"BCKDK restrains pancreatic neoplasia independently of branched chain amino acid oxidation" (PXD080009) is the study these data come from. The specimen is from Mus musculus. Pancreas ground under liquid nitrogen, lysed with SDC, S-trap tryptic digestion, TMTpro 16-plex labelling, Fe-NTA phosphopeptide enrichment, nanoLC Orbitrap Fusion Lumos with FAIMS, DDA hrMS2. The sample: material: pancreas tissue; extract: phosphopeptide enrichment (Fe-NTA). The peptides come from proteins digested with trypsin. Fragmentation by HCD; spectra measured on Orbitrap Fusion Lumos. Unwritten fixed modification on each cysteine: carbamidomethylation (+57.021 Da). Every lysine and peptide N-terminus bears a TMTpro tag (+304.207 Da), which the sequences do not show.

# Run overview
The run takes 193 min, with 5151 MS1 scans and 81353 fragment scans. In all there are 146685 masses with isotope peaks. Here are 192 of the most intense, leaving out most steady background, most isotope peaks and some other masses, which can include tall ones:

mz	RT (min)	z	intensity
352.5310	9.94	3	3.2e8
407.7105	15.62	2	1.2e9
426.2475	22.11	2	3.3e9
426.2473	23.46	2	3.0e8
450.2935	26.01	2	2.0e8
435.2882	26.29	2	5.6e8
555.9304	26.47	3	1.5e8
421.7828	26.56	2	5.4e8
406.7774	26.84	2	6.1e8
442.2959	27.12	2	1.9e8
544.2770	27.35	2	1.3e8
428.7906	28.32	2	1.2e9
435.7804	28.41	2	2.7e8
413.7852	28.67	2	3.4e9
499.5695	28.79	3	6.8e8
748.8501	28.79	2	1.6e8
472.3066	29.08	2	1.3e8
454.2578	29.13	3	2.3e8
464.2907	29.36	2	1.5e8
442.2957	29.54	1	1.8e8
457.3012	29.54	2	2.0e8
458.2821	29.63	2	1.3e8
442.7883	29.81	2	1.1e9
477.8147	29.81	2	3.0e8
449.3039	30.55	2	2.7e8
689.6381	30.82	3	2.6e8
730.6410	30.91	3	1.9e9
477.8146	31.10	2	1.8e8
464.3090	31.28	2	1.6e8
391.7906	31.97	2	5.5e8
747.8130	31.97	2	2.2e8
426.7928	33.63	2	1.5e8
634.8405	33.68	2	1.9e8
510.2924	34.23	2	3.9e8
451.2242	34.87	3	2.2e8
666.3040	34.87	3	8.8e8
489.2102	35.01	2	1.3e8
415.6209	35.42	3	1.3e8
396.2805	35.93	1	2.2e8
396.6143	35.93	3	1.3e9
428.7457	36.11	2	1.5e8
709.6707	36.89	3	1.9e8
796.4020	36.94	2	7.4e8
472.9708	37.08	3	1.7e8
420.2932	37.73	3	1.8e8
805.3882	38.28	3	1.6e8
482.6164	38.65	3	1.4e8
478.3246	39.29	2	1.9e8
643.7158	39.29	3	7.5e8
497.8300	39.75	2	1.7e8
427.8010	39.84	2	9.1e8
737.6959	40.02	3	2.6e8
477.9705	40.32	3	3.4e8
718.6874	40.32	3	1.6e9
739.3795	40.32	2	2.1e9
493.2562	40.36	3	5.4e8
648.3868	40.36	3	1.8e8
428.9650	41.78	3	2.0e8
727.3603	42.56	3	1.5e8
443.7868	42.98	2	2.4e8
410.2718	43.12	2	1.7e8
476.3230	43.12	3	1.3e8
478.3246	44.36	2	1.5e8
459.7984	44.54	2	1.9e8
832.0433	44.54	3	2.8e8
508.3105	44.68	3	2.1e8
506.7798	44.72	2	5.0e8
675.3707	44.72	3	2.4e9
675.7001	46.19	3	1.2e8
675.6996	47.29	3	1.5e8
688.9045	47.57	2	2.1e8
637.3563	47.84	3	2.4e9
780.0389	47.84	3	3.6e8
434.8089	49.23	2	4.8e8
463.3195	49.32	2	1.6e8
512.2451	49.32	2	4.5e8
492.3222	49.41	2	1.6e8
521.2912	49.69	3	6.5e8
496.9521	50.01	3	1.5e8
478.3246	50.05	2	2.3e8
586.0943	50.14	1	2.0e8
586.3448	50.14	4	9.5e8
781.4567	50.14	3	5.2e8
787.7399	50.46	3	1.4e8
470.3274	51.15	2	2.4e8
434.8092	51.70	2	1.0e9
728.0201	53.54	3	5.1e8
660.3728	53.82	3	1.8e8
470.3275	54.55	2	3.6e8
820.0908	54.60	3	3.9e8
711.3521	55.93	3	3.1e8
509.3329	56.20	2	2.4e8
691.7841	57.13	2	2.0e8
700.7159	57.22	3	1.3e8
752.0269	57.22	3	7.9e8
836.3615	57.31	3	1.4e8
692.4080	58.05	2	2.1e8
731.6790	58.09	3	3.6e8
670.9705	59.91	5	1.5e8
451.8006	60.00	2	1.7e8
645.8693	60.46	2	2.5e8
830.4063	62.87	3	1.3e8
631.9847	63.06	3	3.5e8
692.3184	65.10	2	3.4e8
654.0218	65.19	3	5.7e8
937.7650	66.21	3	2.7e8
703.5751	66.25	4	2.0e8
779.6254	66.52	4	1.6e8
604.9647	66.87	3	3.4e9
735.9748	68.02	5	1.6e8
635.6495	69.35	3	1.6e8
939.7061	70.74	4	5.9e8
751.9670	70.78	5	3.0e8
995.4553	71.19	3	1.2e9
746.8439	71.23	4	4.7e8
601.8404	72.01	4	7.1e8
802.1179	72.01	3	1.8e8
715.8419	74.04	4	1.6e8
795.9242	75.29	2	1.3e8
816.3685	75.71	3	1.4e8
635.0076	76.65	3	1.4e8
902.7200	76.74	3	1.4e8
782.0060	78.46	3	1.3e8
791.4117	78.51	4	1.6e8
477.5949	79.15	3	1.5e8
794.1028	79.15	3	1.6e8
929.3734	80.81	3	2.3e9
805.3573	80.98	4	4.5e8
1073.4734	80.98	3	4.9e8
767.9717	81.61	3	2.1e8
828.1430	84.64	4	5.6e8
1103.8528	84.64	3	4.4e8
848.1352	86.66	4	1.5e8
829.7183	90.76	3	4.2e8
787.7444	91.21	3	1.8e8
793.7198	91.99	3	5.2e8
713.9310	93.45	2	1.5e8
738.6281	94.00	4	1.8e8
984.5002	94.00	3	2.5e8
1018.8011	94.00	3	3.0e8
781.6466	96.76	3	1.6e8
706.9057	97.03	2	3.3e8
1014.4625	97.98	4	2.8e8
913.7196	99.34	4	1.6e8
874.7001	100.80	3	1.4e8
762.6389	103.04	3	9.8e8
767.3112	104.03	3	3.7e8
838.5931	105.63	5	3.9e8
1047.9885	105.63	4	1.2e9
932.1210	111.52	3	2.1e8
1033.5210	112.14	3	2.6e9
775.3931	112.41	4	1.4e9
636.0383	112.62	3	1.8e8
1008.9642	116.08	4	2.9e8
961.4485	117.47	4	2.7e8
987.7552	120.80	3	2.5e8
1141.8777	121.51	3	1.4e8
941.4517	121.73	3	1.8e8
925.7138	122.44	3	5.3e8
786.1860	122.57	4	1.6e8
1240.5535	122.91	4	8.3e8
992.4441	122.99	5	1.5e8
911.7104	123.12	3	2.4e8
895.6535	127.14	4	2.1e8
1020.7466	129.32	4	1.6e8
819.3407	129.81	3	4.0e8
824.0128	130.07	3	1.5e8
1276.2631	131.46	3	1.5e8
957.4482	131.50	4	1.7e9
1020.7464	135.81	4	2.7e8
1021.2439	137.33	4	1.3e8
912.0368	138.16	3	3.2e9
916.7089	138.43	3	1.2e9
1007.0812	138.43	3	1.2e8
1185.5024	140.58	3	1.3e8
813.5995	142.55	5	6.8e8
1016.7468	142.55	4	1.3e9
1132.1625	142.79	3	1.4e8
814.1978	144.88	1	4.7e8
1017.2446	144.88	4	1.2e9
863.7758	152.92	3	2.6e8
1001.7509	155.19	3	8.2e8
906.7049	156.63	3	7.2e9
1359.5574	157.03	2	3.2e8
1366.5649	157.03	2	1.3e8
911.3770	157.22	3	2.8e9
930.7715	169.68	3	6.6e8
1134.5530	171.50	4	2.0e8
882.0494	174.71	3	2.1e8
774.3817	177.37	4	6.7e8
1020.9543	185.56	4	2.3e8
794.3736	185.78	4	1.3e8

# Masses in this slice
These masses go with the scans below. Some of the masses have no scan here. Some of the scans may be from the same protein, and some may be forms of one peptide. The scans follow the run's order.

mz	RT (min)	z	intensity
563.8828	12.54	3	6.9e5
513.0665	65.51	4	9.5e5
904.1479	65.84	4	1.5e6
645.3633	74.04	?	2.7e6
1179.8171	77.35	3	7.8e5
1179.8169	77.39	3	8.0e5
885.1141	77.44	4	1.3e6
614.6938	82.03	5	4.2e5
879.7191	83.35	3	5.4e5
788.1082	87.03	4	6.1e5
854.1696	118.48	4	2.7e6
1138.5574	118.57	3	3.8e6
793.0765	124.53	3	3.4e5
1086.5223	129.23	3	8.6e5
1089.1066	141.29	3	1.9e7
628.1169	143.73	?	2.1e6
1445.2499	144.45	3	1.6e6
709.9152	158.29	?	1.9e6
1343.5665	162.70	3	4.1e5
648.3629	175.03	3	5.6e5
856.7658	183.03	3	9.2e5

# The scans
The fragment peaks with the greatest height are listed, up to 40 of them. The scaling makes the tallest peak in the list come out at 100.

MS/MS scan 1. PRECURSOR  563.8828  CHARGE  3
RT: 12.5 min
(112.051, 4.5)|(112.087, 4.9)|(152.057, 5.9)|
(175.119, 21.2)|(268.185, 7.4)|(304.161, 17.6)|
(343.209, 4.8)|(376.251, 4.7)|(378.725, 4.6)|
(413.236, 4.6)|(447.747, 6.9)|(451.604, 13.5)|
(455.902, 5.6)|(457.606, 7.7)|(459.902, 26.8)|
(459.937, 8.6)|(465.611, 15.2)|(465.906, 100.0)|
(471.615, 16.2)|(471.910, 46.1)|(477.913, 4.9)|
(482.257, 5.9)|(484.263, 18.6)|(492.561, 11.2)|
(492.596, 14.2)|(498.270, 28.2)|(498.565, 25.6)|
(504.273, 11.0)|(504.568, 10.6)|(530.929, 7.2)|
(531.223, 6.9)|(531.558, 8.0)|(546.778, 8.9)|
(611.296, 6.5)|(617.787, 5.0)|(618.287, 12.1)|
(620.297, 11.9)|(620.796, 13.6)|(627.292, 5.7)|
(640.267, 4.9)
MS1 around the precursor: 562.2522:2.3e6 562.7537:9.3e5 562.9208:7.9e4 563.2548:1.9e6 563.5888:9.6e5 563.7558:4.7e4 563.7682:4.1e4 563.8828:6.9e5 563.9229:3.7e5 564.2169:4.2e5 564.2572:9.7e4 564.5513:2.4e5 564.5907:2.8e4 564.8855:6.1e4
Peptide call: AHSRS[+79.9663]S[+79.9663]S[+79.9663]EER
Confidence: 65%
Next best: AHS[+79.9663]RSS[+79.9663]S[+79.9663]EER [5%]
The fragments leave the site open.
Source protein: Nuclear speckle splicing regulatory protein 1 (Nsrp1, Q5NCR9), if the peptide is right
Annotated peaks under the best match: 175.119 is y1, 304.161 is y2, 531.558 is prec-H3PO4^3+ isotope, 531.223 is prec-H3PO4^3+, 112.087 is R-NH3 immonium, 376.251 is b1, 413.236 is b5-H3PO4^2+, 378.725 is b4^2+

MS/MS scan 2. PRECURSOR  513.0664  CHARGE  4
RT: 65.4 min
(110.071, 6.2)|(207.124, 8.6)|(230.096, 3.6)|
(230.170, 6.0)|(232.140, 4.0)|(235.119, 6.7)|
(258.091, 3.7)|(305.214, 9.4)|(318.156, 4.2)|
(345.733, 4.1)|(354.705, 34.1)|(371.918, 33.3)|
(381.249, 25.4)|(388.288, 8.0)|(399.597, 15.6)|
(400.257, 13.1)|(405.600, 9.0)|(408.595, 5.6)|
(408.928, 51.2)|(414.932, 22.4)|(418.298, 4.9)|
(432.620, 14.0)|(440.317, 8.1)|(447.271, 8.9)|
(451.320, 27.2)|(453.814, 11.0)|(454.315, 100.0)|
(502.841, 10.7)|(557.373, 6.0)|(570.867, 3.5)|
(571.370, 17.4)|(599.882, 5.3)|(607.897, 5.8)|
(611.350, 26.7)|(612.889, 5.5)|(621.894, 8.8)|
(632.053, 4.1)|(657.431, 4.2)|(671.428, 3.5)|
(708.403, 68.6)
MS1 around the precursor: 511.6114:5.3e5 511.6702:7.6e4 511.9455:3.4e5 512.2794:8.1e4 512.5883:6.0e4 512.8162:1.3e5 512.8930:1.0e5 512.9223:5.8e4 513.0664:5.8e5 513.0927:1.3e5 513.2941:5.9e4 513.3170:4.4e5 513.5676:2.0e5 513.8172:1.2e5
Peptide call: IGKPHTVPCK
Confidence: 99%
Source protein: Small ribosomal subunit protein uS5 (Rps2, P25444)
Annotated peaks: 454.315 is b3^2+, 708.403 is y3, 354.705 is y3^2+, 451.320 is y1, 611.350 is y2, 381.249 is b5^3+, 414.932 is b6^3+, 571.370 is b5^2+, 502.841 is b4^2+, 305.214 is intact tag, 621.894 is b6^2+, 207.124 is internal PH-CO, 235.119 is internal PH, 110.071 is H immonium, 612.889 is b6-H2O^2+, 418.298 is b1, 258.091 is internal PC, 230.096 is internal PC-CO, 671.428 is b7^2+

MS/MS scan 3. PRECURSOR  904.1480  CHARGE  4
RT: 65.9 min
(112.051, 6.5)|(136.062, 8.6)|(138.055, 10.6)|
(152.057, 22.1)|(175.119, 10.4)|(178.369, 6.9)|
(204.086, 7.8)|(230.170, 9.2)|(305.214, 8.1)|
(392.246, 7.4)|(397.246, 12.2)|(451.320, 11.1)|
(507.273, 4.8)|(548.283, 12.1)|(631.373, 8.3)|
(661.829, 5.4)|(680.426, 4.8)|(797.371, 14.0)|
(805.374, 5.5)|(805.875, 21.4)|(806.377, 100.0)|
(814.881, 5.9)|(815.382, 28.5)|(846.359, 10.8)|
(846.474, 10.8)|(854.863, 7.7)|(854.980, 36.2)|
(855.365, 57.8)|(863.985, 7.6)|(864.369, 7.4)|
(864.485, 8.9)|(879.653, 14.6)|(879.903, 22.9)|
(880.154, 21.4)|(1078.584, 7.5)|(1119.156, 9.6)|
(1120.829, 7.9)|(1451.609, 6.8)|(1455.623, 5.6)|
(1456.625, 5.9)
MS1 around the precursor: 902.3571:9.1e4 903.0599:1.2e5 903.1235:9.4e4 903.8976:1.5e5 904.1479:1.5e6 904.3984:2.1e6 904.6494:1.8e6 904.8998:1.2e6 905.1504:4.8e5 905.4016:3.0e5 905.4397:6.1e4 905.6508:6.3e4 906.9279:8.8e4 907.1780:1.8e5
Peptide call: GAQEAEENPDADREFDDES[+79.9663]SEDGEKR
Confidence: 30%
Next best: GAQEAEENPDADREFDDESS[+79.9663]EDGEKR [30%]
The fragments leave the site open.
Source protein: Nuclear speckle splicing regulatory protein 1 (Nsrp1, Q5NCR9), if the peptide is right
Annotated peaks under the best match: 879.903 is prec-H3PO4^4+ isotope, 880.154 is prec-H3PO4^4+ 2nd isotope, 879.653 is prec-H3PO4^4+, 397.246 is y4^2+, 175.119 is y1, 305.214 is intact tag, 661.829 is y9-H3PO4^2+

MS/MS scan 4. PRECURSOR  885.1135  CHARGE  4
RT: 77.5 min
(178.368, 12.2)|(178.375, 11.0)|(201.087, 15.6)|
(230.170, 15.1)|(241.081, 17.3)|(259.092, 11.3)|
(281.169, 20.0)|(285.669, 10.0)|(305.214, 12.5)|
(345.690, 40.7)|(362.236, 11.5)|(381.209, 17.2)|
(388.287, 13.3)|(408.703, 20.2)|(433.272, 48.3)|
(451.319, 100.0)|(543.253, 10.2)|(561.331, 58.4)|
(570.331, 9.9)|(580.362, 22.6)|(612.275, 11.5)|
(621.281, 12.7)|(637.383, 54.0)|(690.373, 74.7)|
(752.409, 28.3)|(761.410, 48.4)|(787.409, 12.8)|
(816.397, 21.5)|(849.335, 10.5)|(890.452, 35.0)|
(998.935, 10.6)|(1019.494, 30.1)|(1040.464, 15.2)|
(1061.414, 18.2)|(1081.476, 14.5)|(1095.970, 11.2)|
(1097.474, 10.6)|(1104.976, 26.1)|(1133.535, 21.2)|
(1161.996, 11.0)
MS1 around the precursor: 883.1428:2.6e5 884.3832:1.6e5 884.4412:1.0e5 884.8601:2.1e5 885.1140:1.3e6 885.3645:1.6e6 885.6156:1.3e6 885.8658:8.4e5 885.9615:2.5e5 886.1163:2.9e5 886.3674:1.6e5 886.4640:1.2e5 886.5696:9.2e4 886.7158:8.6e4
Peptide call: GAQEAEENPDADREFDDES[+79.9663]S[+79.9663]EDGEK
Confidence: 99%
Source protein: Nuclear speckle splicing regulatory protein 1 (Nsrp1, Q5NCR9)
Annotated peaks: 451.319 is y1, 690.373 is b4, 561.331 is b3, 637.383 is y3, 761.410 is b5, 433.272 is b2, 890.452 is b6, 1019.494 is b7, 752.409 is y4, 580.362 is y2, 1133.535 is b8, 241.081 is internal EE-H2O, 201.087 is internal EA, 305.214 is intact tag, 362.236 is b1, 259.092 is internal EE, 1161.996 is b18^2+, 1097.474 is b17^2+

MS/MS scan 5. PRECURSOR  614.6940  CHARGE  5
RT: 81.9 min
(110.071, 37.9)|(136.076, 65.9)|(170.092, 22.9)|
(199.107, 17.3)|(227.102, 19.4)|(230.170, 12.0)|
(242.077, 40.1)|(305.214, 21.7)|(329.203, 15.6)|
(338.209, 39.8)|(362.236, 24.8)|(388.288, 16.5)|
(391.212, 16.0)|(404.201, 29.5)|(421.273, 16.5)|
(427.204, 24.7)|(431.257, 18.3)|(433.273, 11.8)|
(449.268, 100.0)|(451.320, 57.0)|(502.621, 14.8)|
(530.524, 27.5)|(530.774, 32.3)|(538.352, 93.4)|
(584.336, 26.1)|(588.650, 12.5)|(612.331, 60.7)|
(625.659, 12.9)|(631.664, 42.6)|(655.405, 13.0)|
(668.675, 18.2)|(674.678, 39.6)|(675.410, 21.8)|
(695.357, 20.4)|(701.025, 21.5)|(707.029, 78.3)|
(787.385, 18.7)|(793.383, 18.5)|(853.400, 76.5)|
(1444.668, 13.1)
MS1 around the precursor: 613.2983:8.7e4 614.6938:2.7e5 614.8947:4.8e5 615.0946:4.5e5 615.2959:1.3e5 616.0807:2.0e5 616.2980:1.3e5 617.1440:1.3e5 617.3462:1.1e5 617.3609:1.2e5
Peptide call: GSYGS[+79.9663]DPEEEEYRQQLAAHSK
Confidence: 98%
Source protein: Tight junction protein 2 (Tjp2, Q9Z0U1)
Annotated peaks: 449.268 is b2, 538.352 is y2, 707.029 is y15^3+, 853.400 is b6-H3PO4, 136.076 is Y immonium, 612.331 is b3, 451.320 is y1, 631.664 is y13^3+, 338.209 is y3^2+, 674.678 is y14^3+, 110.071 is H immonium, 584.336 is a3, 362.236 is b1, 675.410 is y3, 305.214 is intact tag, 227.102 is internal PE, 431.257 is b2-H2O, 199.107 is internal PE-CO, 421.273 is a2, 329.203 is y3-H2O^2+, 502.621 is y10^3+, 588.650 is y12^3+

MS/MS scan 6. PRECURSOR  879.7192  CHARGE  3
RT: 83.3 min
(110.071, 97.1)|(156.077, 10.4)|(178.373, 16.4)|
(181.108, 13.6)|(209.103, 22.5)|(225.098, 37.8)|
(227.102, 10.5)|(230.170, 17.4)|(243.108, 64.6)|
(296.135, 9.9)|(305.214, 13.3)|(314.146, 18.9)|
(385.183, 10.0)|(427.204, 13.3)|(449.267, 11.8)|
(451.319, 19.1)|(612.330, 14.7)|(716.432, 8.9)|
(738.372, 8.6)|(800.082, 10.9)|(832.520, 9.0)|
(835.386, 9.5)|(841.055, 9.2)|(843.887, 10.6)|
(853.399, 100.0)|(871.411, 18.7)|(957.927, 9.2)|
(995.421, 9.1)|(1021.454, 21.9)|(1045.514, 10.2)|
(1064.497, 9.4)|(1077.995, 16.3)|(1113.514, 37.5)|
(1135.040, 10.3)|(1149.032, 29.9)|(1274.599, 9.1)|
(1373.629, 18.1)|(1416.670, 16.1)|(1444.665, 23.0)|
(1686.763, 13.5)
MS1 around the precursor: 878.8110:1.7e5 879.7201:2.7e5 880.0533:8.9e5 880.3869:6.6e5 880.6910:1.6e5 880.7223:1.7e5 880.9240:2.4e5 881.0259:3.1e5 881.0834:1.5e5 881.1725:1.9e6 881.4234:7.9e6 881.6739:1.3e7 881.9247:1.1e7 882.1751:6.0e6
Relative to scan 5, this peptide measures about 432.30 Da lighter. The peaks in common include scan 5's b2 and b3. Shifted by that mass: that scan's y3 to 243.108 (y2 here).
Peptide call: GSYGS[+79.9663]DPEEEEYRQQLAAHS
Confidence: 90%
Source protein: Tight junction protein 2 (Tjp2, Q9Z0U1)
Annotated peaks: 853.399 is b6-H3PO4, 110.071 is H immonium, 243.108 is y2, 225.098 is y2-H2O, 1113.514 is b17-H3PO4^2+, 1149.032 is b18-H3PO4^2+, 209.103 is internal AH, 1021.454 is b15-H3PO4^2+, 314.146 is y3, 1077.995 is b16-H3PO4^2+, 612.330 is b3, 181.108 is internal AH-CO, 1686.763 is y14, 305.214 is intact tag, 449.267 is b2, 843.887 is y14^2+, 227.102 is internal PE, 385.183 is y4, 296.135 is y3-H2O, 738.372 is b5-H3PO4

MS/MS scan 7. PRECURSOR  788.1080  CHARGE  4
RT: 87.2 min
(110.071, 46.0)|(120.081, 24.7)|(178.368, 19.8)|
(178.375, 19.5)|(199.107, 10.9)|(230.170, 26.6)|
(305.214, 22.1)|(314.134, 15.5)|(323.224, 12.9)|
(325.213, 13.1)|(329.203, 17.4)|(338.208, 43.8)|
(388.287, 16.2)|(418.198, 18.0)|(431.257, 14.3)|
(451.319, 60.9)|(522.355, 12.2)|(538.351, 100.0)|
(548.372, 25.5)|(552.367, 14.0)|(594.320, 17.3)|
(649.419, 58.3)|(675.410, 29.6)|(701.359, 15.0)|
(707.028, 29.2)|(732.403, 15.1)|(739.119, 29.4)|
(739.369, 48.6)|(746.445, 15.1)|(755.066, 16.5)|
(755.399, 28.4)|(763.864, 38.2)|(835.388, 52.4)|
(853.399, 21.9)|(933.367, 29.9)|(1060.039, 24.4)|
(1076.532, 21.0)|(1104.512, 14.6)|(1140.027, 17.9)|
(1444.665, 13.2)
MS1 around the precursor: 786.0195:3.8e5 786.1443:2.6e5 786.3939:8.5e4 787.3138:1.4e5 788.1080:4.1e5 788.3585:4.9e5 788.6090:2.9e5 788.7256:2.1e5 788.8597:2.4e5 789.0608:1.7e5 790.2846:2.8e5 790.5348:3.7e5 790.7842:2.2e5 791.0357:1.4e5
Against scan 5, the neutral mass is about 79.97 Da heavier. Shared peaks include that scan's y1, y2, y3, y3^2+ and y15^3+.
Peptide call: GS[+79.9663]YGS[+79.9663]DPEEEEYRQQLAAHSK
Confidence: 85%
Source protein: Tight junction protein 2 (Tjp2, Q9Z0U1)
Annotated peaks: 538.351 is y2, 451.319 is y1, 110.071 is H immonium, 338.208 is y3^2+, 933.367 is b6-H3PO4, 675.410 is y3, 707.028 is y15^3+, 1060.039 is y15^2+, 305.214 is intact tag, 329.203 is y3-H2O^2+, 594.320 is b3-H3PO4, 746.445 is y4, 431.257 is b2-H3PO4

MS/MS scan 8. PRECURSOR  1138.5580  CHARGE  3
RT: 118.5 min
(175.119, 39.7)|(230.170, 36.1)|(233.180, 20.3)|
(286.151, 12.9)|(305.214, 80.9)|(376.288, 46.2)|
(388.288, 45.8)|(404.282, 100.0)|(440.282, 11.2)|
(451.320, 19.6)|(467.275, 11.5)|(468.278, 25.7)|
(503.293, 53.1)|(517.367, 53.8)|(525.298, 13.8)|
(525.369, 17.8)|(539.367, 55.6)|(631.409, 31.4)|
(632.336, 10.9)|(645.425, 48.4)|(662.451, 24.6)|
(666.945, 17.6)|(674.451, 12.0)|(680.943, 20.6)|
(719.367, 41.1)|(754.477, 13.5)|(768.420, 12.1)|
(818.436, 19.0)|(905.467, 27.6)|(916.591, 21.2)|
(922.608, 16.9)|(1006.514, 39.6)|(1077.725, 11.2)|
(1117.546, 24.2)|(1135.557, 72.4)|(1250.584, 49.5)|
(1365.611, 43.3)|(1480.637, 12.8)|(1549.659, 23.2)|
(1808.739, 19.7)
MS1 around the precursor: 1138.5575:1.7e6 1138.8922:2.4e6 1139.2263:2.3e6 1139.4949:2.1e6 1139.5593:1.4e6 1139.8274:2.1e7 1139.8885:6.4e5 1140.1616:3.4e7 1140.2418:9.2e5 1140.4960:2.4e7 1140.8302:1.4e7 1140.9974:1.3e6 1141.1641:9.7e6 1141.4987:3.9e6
Peptide call: VLQKPSVFGSDS[+79.9663]DDDETSVSESLQR
Confidence: 95%
Source protein: Nuclear speckle splicing regulatory protein 1 (Nsrp1, Q5NCR9)
Annotated peaks: 404.282 is b1, 305.214 is intact tag, 1135.557 is y10, 539.367 is b4^2+, 517.367 is b2, 503.293 is y4, 1250.584 is y11, 645.425 is b3, 376.288 is a1, 1365.611 is y12, 719.367 is y6, 175.119 is y1, 1006.514 is y9, 631.409 is b6^2+, 905.467 is y8, 1117.546 is y10-H2O, 1549.659 is y14-H3PO4, 680.943 is b7^2+, 1808.739 is y17-H3PO4, 818.436 is y7, 754.477 is b8^2+, 286.151 is y2-NH3, 1480.637 is y13, 674.451 is internal LQK, 1077.725 is b4, 632.336 is y5

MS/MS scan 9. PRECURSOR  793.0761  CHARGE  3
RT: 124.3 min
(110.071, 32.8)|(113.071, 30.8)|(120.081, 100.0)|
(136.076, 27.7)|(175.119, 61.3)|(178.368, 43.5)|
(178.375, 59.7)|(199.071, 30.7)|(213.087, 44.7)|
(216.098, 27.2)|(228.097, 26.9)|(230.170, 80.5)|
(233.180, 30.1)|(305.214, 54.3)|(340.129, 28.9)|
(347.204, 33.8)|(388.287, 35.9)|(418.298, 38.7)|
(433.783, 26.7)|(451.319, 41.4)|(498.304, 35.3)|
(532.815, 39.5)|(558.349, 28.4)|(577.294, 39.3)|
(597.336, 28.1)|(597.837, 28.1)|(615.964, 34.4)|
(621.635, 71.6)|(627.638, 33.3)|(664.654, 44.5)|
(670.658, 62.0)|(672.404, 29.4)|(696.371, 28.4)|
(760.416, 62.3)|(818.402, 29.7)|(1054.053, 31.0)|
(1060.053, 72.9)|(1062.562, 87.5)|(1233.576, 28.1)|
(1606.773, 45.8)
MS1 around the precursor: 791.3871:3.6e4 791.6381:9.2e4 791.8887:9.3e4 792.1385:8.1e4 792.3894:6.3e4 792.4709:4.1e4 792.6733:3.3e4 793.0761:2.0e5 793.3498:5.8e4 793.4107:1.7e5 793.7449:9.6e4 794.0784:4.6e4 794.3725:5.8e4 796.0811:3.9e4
Peptide call: LVRPLYS[+79.9663]VEVMETETAR
Confidence: 99%
Source protein: Titin (Ttn, A2ASS6)
Annotated peaks: 760.416 is prec-H3PO4^3+, 175.119 is y1, 305.214 is intact tag, 1606.773 is y14-H3PO4, 577.294 is y5, 418.298 is b1, 347.204 is y3, 672.404 is b9-H3PO4^2+, 558.349 is b7-H3PO4^2+, 1233.576 is y11-H3PO4, 136.076 is Y immonium

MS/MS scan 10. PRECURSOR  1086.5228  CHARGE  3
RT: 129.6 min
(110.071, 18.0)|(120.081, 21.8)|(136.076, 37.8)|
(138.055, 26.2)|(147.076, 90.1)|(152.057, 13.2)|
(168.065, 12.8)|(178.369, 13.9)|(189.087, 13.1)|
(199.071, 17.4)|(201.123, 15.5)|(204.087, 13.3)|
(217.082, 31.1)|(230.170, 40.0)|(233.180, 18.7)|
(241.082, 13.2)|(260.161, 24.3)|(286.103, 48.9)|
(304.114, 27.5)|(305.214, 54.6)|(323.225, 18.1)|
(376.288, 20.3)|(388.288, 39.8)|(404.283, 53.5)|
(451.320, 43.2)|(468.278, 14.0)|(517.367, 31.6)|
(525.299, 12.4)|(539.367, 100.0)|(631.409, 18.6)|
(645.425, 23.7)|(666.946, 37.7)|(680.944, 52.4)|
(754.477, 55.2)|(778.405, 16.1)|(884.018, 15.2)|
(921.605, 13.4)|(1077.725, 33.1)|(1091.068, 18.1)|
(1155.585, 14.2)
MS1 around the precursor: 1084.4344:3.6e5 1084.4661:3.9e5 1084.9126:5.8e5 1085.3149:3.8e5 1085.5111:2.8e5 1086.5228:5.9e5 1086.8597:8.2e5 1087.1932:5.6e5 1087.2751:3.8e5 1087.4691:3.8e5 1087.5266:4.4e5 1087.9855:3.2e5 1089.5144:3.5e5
Against scan 8, this peptide measures about 156.11 Da lighter. The peaks in common include that scan's b1, b2, b3, b4, b4^2+, b6^2+, b7^2+ and b8^2+.
Peptide call: VLQKPSVFGSDS[+79.9663]DDDETSVSESLQ
Confidence: 60%
Next best: VLQKPSVFGSDSDDDETS[+79.9663]VSESLQ [10%]; VLQKPSVFGSDSDDDETSVS[+79.9663]ESLQ [10%]; VLQKPSVFGSDSDDDETSVSES[+79.9663]LQ [5%]
The fragments leave the site open.
Source protein: Nuclear speckle splicing regulatory protein 1 (Nsrp1, Q5NCR9)
Annotated peaks under the best match: 539.367 is b4^2+, 147.076 is y1, 754.477 is b8^2+, 305.214 is intact tag, 404.283 is b1, 680.944 is b7^2+, 286.103 is internal SES-H2O, 1077.725 is b4, 517.367 is b2, 217.082 is internal SE, 304.114 is internal SES, 260.161 is y2, 645.425 is b3, 120.081 is F immonium, 376.288 is a1, 631.409 is b6^2+, 1091.068 is b15-H3PO4^2+, 199.071 is internal SE-H2O, 201.123 is internal SL, 884.018 is b11^2+, 1155.585 is b16-H3PO4^2+, 189.087 is internal TS

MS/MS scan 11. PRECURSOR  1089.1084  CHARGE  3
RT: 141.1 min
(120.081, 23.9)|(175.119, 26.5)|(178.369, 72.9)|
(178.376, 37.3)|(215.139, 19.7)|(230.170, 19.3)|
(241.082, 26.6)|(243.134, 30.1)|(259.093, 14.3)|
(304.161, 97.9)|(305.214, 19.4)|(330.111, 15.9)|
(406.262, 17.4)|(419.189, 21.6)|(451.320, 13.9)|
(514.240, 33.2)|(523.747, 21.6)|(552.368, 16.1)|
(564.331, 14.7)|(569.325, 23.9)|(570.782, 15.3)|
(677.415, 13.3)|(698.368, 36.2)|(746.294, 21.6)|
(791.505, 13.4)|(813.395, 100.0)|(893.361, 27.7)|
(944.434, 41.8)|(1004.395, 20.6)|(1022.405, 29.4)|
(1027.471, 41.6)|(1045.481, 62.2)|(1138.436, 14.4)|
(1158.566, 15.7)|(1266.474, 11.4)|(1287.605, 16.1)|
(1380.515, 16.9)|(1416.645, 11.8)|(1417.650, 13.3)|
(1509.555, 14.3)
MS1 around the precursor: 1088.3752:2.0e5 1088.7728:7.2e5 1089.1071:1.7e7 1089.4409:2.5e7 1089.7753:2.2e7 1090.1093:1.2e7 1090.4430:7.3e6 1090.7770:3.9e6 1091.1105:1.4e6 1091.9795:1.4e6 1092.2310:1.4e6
Peptide call: TYEDMTLEELEENEDEFS[+79.9663]EEDER
Confidence: 99%
Source protein: Phosducin-like protein 3 (Pdcl3, Q8BVF2)
Annotated peaks: 813.395 is b4, 304.161 is y2, 1045.481 is b6, 944.434 is b5, 1027.471 is b6-H2O, 698.368 is b3, 243.134 is internal LE, 1022.405 is y8-H3PO4, 893.361 is y7-H3PO4, 241.082 is internal EE-H2O, 175.119 is y1, 569.325 is b2, 120.081 is F immonium, 419.189 is y3, 746.294 is y6-H3PO4, 215.139 is internal TL, 305.214 is intact tag, 406.262 is b1, 1380.515 is y11-H3PO4, 1287.605 is b8, 1158.566 is b7, 1509.555 is y12-H3PO4, 259.093 is internal EE, 1417.650 is b9 isotope, 1416.645 is b9, 1266.474 is y10-H3PO4

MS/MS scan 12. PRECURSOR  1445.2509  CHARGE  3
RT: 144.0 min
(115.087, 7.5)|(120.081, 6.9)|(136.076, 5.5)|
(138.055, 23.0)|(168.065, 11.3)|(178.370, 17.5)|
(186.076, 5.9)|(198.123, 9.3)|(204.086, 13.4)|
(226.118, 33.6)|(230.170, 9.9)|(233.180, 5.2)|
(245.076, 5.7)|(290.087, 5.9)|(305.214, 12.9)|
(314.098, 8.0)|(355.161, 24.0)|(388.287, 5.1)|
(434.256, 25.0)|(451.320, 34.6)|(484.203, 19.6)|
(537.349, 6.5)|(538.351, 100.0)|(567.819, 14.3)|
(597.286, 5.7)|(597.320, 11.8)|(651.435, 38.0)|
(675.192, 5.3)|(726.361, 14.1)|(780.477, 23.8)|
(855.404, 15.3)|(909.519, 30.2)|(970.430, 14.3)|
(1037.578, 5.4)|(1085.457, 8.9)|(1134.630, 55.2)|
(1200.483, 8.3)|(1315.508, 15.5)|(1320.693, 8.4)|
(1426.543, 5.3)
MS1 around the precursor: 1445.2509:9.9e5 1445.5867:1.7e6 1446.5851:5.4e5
Peptide call: EYEEDDDDEYDS[+79.9663]EMDDFIEDEGEPQEEISK isolated at M+1
Confidence: 75%
Next best: EYEEDDDDEY[+79.9663]DSEMDDFIEDEGEPQEEISK isolated at M+1 [20%]
The fragments leave the site open.
Source protein: Protein SPT2 homolog (Spty2d1, Q68FG3)
Annotated peaks under the best match: 538.351 is y2, 1134.630 is y7, 651.435 is y3, 451.320 is y1, 226.118 is internal PQ, 909.519 is y5, 434.256 is b1, 355.161 is internal EPQ, 780.477 is y4, 484.203 is internal EPQE, 1315.508 is b8, 855.404 is b4, 970.430 is b5, 567.819 is y7^2+, 726.361 is b3, 305.214 is intact tag, 597.320 is b2, 198.123 is internal PQ-CO, 1085.457 is b6, 1320.693 is y9, 1200.483 is b7, 120.081 is F immonium, 245.076 is internal ED, 597.286 is internal PQEEI, 136.076 is Y immonium, 1037.578 is y6, 1426.543 is b9-H2O

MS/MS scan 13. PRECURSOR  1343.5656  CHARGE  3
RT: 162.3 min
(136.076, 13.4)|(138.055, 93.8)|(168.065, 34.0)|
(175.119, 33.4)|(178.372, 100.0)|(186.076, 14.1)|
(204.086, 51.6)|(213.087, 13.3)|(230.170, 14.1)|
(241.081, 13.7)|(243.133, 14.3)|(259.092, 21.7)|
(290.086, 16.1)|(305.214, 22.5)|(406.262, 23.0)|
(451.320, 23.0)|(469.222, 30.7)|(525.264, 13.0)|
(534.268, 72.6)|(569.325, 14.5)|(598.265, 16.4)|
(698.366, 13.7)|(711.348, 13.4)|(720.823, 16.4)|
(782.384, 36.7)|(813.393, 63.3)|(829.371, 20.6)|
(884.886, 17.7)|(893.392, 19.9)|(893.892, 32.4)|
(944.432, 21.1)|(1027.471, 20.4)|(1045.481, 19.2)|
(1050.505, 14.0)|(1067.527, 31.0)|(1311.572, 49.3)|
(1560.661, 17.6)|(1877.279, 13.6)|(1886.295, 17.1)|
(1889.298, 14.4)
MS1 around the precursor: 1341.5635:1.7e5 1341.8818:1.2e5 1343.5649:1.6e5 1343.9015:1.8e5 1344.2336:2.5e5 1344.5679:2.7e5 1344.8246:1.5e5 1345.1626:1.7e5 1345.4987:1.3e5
Compared with scan 11, the neutral mass is about 763.37 Da heavier. Recurring here: that scan's b1, b2, b3, b4, b5, b6 and y1. Moved by the same mass: that scan's y2 to 1067.527 (y8 here).
Peptide call: TYEDMTLEELEENEDEFS[+79.9663]EEDERAIEMYR
Confidence: 98%
Source protein: Phosducin-like protein 3 (Pdcl3, Q8BVF2)
Annotated peaks: 534.268 is y8^2+, 813.393 is b4, 782.384 is y6, 175.119 is y1, 893.892 is y14-H3PO4^2+ isotope, 1067.527 is y8, 469.222 is y3, 406.262 is b1, 305.214 is intact tag, 259.092 is internal EE, 944.432 is b5, 1027.471 is b6-H2O, 893.392 is y14-H3PO4^2+, 1045.481 is b6, 598.265 is y4, 720.823 is y11^2+, 569.325 is b2, 243.133 is internal LE, 1050.505 is y8-NH3, 698.366 is b3, 241.081 is internal EE-H2O, 711.348 is y5, 136.076 is Y immonium, 525.264 is y8-H2O^2+

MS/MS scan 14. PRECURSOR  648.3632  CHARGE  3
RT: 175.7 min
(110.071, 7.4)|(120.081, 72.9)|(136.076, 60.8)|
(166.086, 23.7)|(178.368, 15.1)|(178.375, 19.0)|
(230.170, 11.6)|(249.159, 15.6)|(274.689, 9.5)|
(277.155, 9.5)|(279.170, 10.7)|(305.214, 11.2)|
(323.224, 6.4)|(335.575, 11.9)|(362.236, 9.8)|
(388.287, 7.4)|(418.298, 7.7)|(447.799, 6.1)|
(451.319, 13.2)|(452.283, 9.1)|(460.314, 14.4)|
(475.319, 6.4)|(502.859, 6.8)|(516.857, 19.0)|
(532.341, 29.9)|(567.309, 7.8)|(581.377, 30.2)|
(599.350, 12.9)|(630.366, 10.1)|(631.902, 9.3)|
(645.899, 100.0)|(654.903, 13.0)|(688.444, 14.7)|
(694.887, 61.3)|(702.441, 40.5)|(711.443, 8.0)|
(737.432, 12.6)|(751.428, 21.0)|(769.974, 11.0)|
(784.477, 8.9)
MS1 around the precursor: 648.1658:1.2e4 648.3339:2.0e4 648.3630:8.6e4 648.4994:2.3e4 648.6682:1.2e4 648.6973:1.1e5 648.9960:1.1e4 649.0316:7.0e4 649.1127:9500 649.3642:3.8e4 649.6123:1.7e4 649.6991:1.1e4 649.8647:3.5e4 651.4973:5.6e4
Peptide call: IKS[+79.9663]LEEIYLF
Confidence: 99%
Source protein: Small ribosomal subunit protein uS5 (Rps2, P25444)
Annotated peaks: 645.899 is b6-H3PO4^2+, 120.081 is F immonium, 694.887 is b6^2+, 136.076 is Y immonium, 702.441 is b7-H3PO4^2+, 581.377 is b5-H3PO4^2+, 166.086 is y1, 751.428 is b7^2+, 516.857 is b4-H3PO4^2+, 249.159 is internal IY-CO, 460.314 is b3-H3PO4^2+, 305.214 is intact tag, 279.170 is y2, 630.366 is b5^2+, 277.155 is internal IY, 418.298 is b1

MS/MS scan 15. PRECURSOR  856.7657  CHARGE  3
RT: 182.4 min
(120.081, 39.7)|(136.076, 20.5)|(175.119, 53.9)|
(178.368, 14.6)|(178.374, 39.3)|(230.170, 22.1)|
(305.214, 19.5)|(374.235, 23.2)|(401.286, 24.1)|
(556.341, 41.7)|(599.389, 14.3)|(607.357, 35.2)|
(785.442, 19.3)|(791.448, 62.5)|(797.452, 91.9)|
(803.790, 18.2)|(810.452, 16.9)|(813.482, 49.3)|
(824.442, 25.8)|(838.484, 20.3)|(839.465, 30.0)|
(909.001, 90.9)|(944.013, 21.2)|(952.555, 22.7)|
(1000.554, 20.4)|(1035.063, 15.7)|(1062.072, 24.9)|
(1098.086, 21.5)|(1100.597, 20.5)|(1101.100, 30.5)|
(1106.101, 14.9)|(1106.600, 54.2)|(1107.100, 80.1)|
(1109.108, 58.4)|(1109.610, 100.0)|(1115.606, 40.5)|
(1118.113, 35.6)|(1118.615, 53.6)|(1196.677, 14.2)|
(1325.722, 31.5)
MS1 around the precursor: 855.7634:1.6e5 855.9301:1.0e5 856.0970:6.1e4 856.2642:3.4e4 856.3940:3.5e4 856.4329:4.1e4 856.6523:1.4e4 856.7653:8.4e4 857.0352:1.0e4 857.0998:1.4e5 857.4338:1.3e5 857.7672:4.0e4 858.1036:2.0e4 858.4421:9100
Peptide call: S[+79.9663]LS[+79.9663]PTYIELMRPVSELIR
Confidence: 90%
Source protein: Titin (Ttn, A2ASS6)
Annotated peaks: 909.001 is y15^2+, 175.119 is y1, 813.482 is y7, 607.357 is y10^2+, 1325.722 is y11-NH3, 401.286 is y3, 952.555 is y8-NH3, 136.076 is Y immonium, 305.214 is intact tag, 1196.677 is y10-NH3

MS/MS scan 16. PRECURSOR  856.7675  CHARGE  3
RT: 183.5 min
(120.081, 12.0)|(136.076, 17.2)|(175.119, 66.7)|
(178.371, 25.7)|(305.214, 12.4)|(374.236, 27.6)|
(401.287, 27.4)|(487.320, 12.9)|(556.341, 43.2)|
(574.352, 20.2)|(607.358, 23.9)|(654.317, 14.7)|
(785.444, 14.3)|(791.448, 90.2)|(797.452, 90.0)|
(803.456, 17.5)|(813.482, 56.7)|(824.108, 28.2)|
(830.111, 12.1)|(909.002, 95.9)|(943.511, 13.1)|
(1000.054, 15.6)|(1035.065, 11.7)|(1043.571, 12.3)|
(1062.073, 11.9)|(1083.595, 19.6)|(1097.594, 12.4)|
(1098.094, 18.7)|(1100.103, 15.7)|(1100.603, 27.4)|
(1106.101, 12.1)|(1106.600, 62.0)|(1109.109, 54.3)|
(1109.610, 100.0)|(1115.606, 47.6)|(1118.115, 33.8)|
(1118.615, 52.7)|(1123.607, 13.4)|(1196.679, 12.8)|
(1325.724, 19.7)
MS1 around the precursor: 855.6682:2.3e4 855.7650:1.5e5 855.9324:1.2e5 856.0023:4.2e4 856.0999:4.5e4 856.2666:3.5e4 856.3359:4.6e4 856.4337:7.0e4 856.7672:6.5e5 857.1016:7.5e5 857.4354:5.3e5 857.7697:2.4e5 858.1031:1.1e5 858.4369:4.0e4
The same precursor as scan 15. Shared peaks include that scan's y1, y3, y7, y10^2+ and y15^2+.
Peptide call: S[+79.9663]LS[+79.9663]PTYIELMRPVSELIR
Confidence: 85%
Source protein: Titin (Ttn, A2ASS6)
Annotated peaks: 909.002 is y15^2+, 175.119 is y1, 813.482 is y7, 824.108 is prec-H3PO4^3+, 401.287 is y3, 607.358 is y10^2+, 1325.724 is y11-NH3, 1083.595 is y9-NH3, 136.076 is Y immonium, 1000.054 is y17-H3PO4^2+, 654.317 is b3-H3PO4, 943.511 is y16-H3PO4^2+, 487.320 is b2-H3PO4, 1196.679 is y10-NH3, 305.214 is intact tag

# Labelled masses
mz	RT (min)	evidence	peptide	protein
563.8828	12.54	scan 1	AHSRS[+79.9663]S[+79.9663]S[+79.9663]EER (uncertain)	Nsrp1, if the peptide is right
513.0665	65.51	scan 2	IGKPHTVPCK	Rps2
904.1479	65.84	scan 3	GAQEAEENPDADREFDDES[+79.9663]SEDGEKR (only a guess)	Nsrp1, if the peptide is right
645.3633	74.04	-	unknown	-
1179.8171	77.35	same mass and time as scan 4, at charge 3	GAQEAEENPDADREFDDES[+79.9663]S[+79.9663]EDGEK	Nsrp1
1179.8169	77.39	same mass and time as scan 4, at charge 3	GAQEAEENPDADREFDDES[+79.9663]S[+79.9663]EDGEK	Nsrp1
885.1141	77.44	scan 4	GAQEAEENPDADREFDDES[+79.9663]S[+79.9663]EDGEK	Nsrp1
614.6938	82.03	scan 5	GSYGS[+79.9663]DPEEEEYRQQLAAHSK	Tjp2
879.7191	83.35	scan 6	GSYGS[+79.9663]DPEEEEYRQQLAAHS	Tjp2
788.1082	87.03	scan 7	GS[+79.9663]YGS[+79.9663]DPEEEEYRQQLAAHSK	Tjp2
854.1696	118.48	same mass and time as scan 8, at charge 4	VLQKPSVFGSDS[+79.9663]DDDETSVSESLQR	Nsrp1
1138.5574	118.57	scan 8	VLQKPSVFGSDS[+79.9663]DDDETSVSESLQR	Nsrp1
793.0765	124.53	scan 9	LVRPLYS[+79.9663]VEVMETETAR	Ttn
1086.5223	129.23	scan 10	VLQKPSVFGSDS[+79.9663]DDDETSVSESLQ (site uncertain)	Nsrp1
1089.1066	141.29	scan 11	TYEDMTLEELEENEDEFS[+79.9663]EEDER	Pdcl3
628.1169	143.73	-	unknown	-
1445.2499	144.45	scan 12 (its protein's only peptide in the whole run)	EYEEDDDDEYDS[+79.9663]EMDDFIEDEGEPQEEISK isolated at M+1 (site uncertain)	Spty2d1 (rests on one peptide)
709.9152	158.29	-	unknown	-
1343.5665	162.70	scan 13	TYEDMTLEELEENEDEFS[+79.9663]EEDERAIEMYR	Pdcl3
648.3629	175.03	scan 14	IKS[+79.9663]LEEIYLF	Rps2
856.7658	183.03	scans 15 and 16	S[+79.9663]LS[+79.9663]PTYIELMRPVSELIR	Ttn

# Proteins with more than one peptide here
- Scans 2 and 14: 2 peptides of Small ribosomal subunit protein uS5 (Rps2, P25444). These scans cover residues 75-84 and 174-183 of its 293 residues.
- Scans 4, 8 and 10: 3 peptides of Nuclear speckle splicing regulatory protein 1 (Nsrp1, Q5NCR9). These scans cover residues 22-46 and 236-260 of its 542 residues. Scans 1 and 3 may belong here too.
- Scans 5, 6 and 7: 2 peptides of Tight junction protein 2 (Tjp2, Q9Z0U1). These scans cover residues 1132-1152 of its 1167 residues.
- Scans 9, 15 and 16: 2 peptides of Titin (Ttn, A2ASS6). These scans cover residues 13898-13914 and 34063-34080 of its 35213 residues.
- Scans 11 and 13: 2 peptides of Phosducin-like protein 3 (Pdcl3, Q8BVF2). These scans cover residues 48-76 of its 240 residues.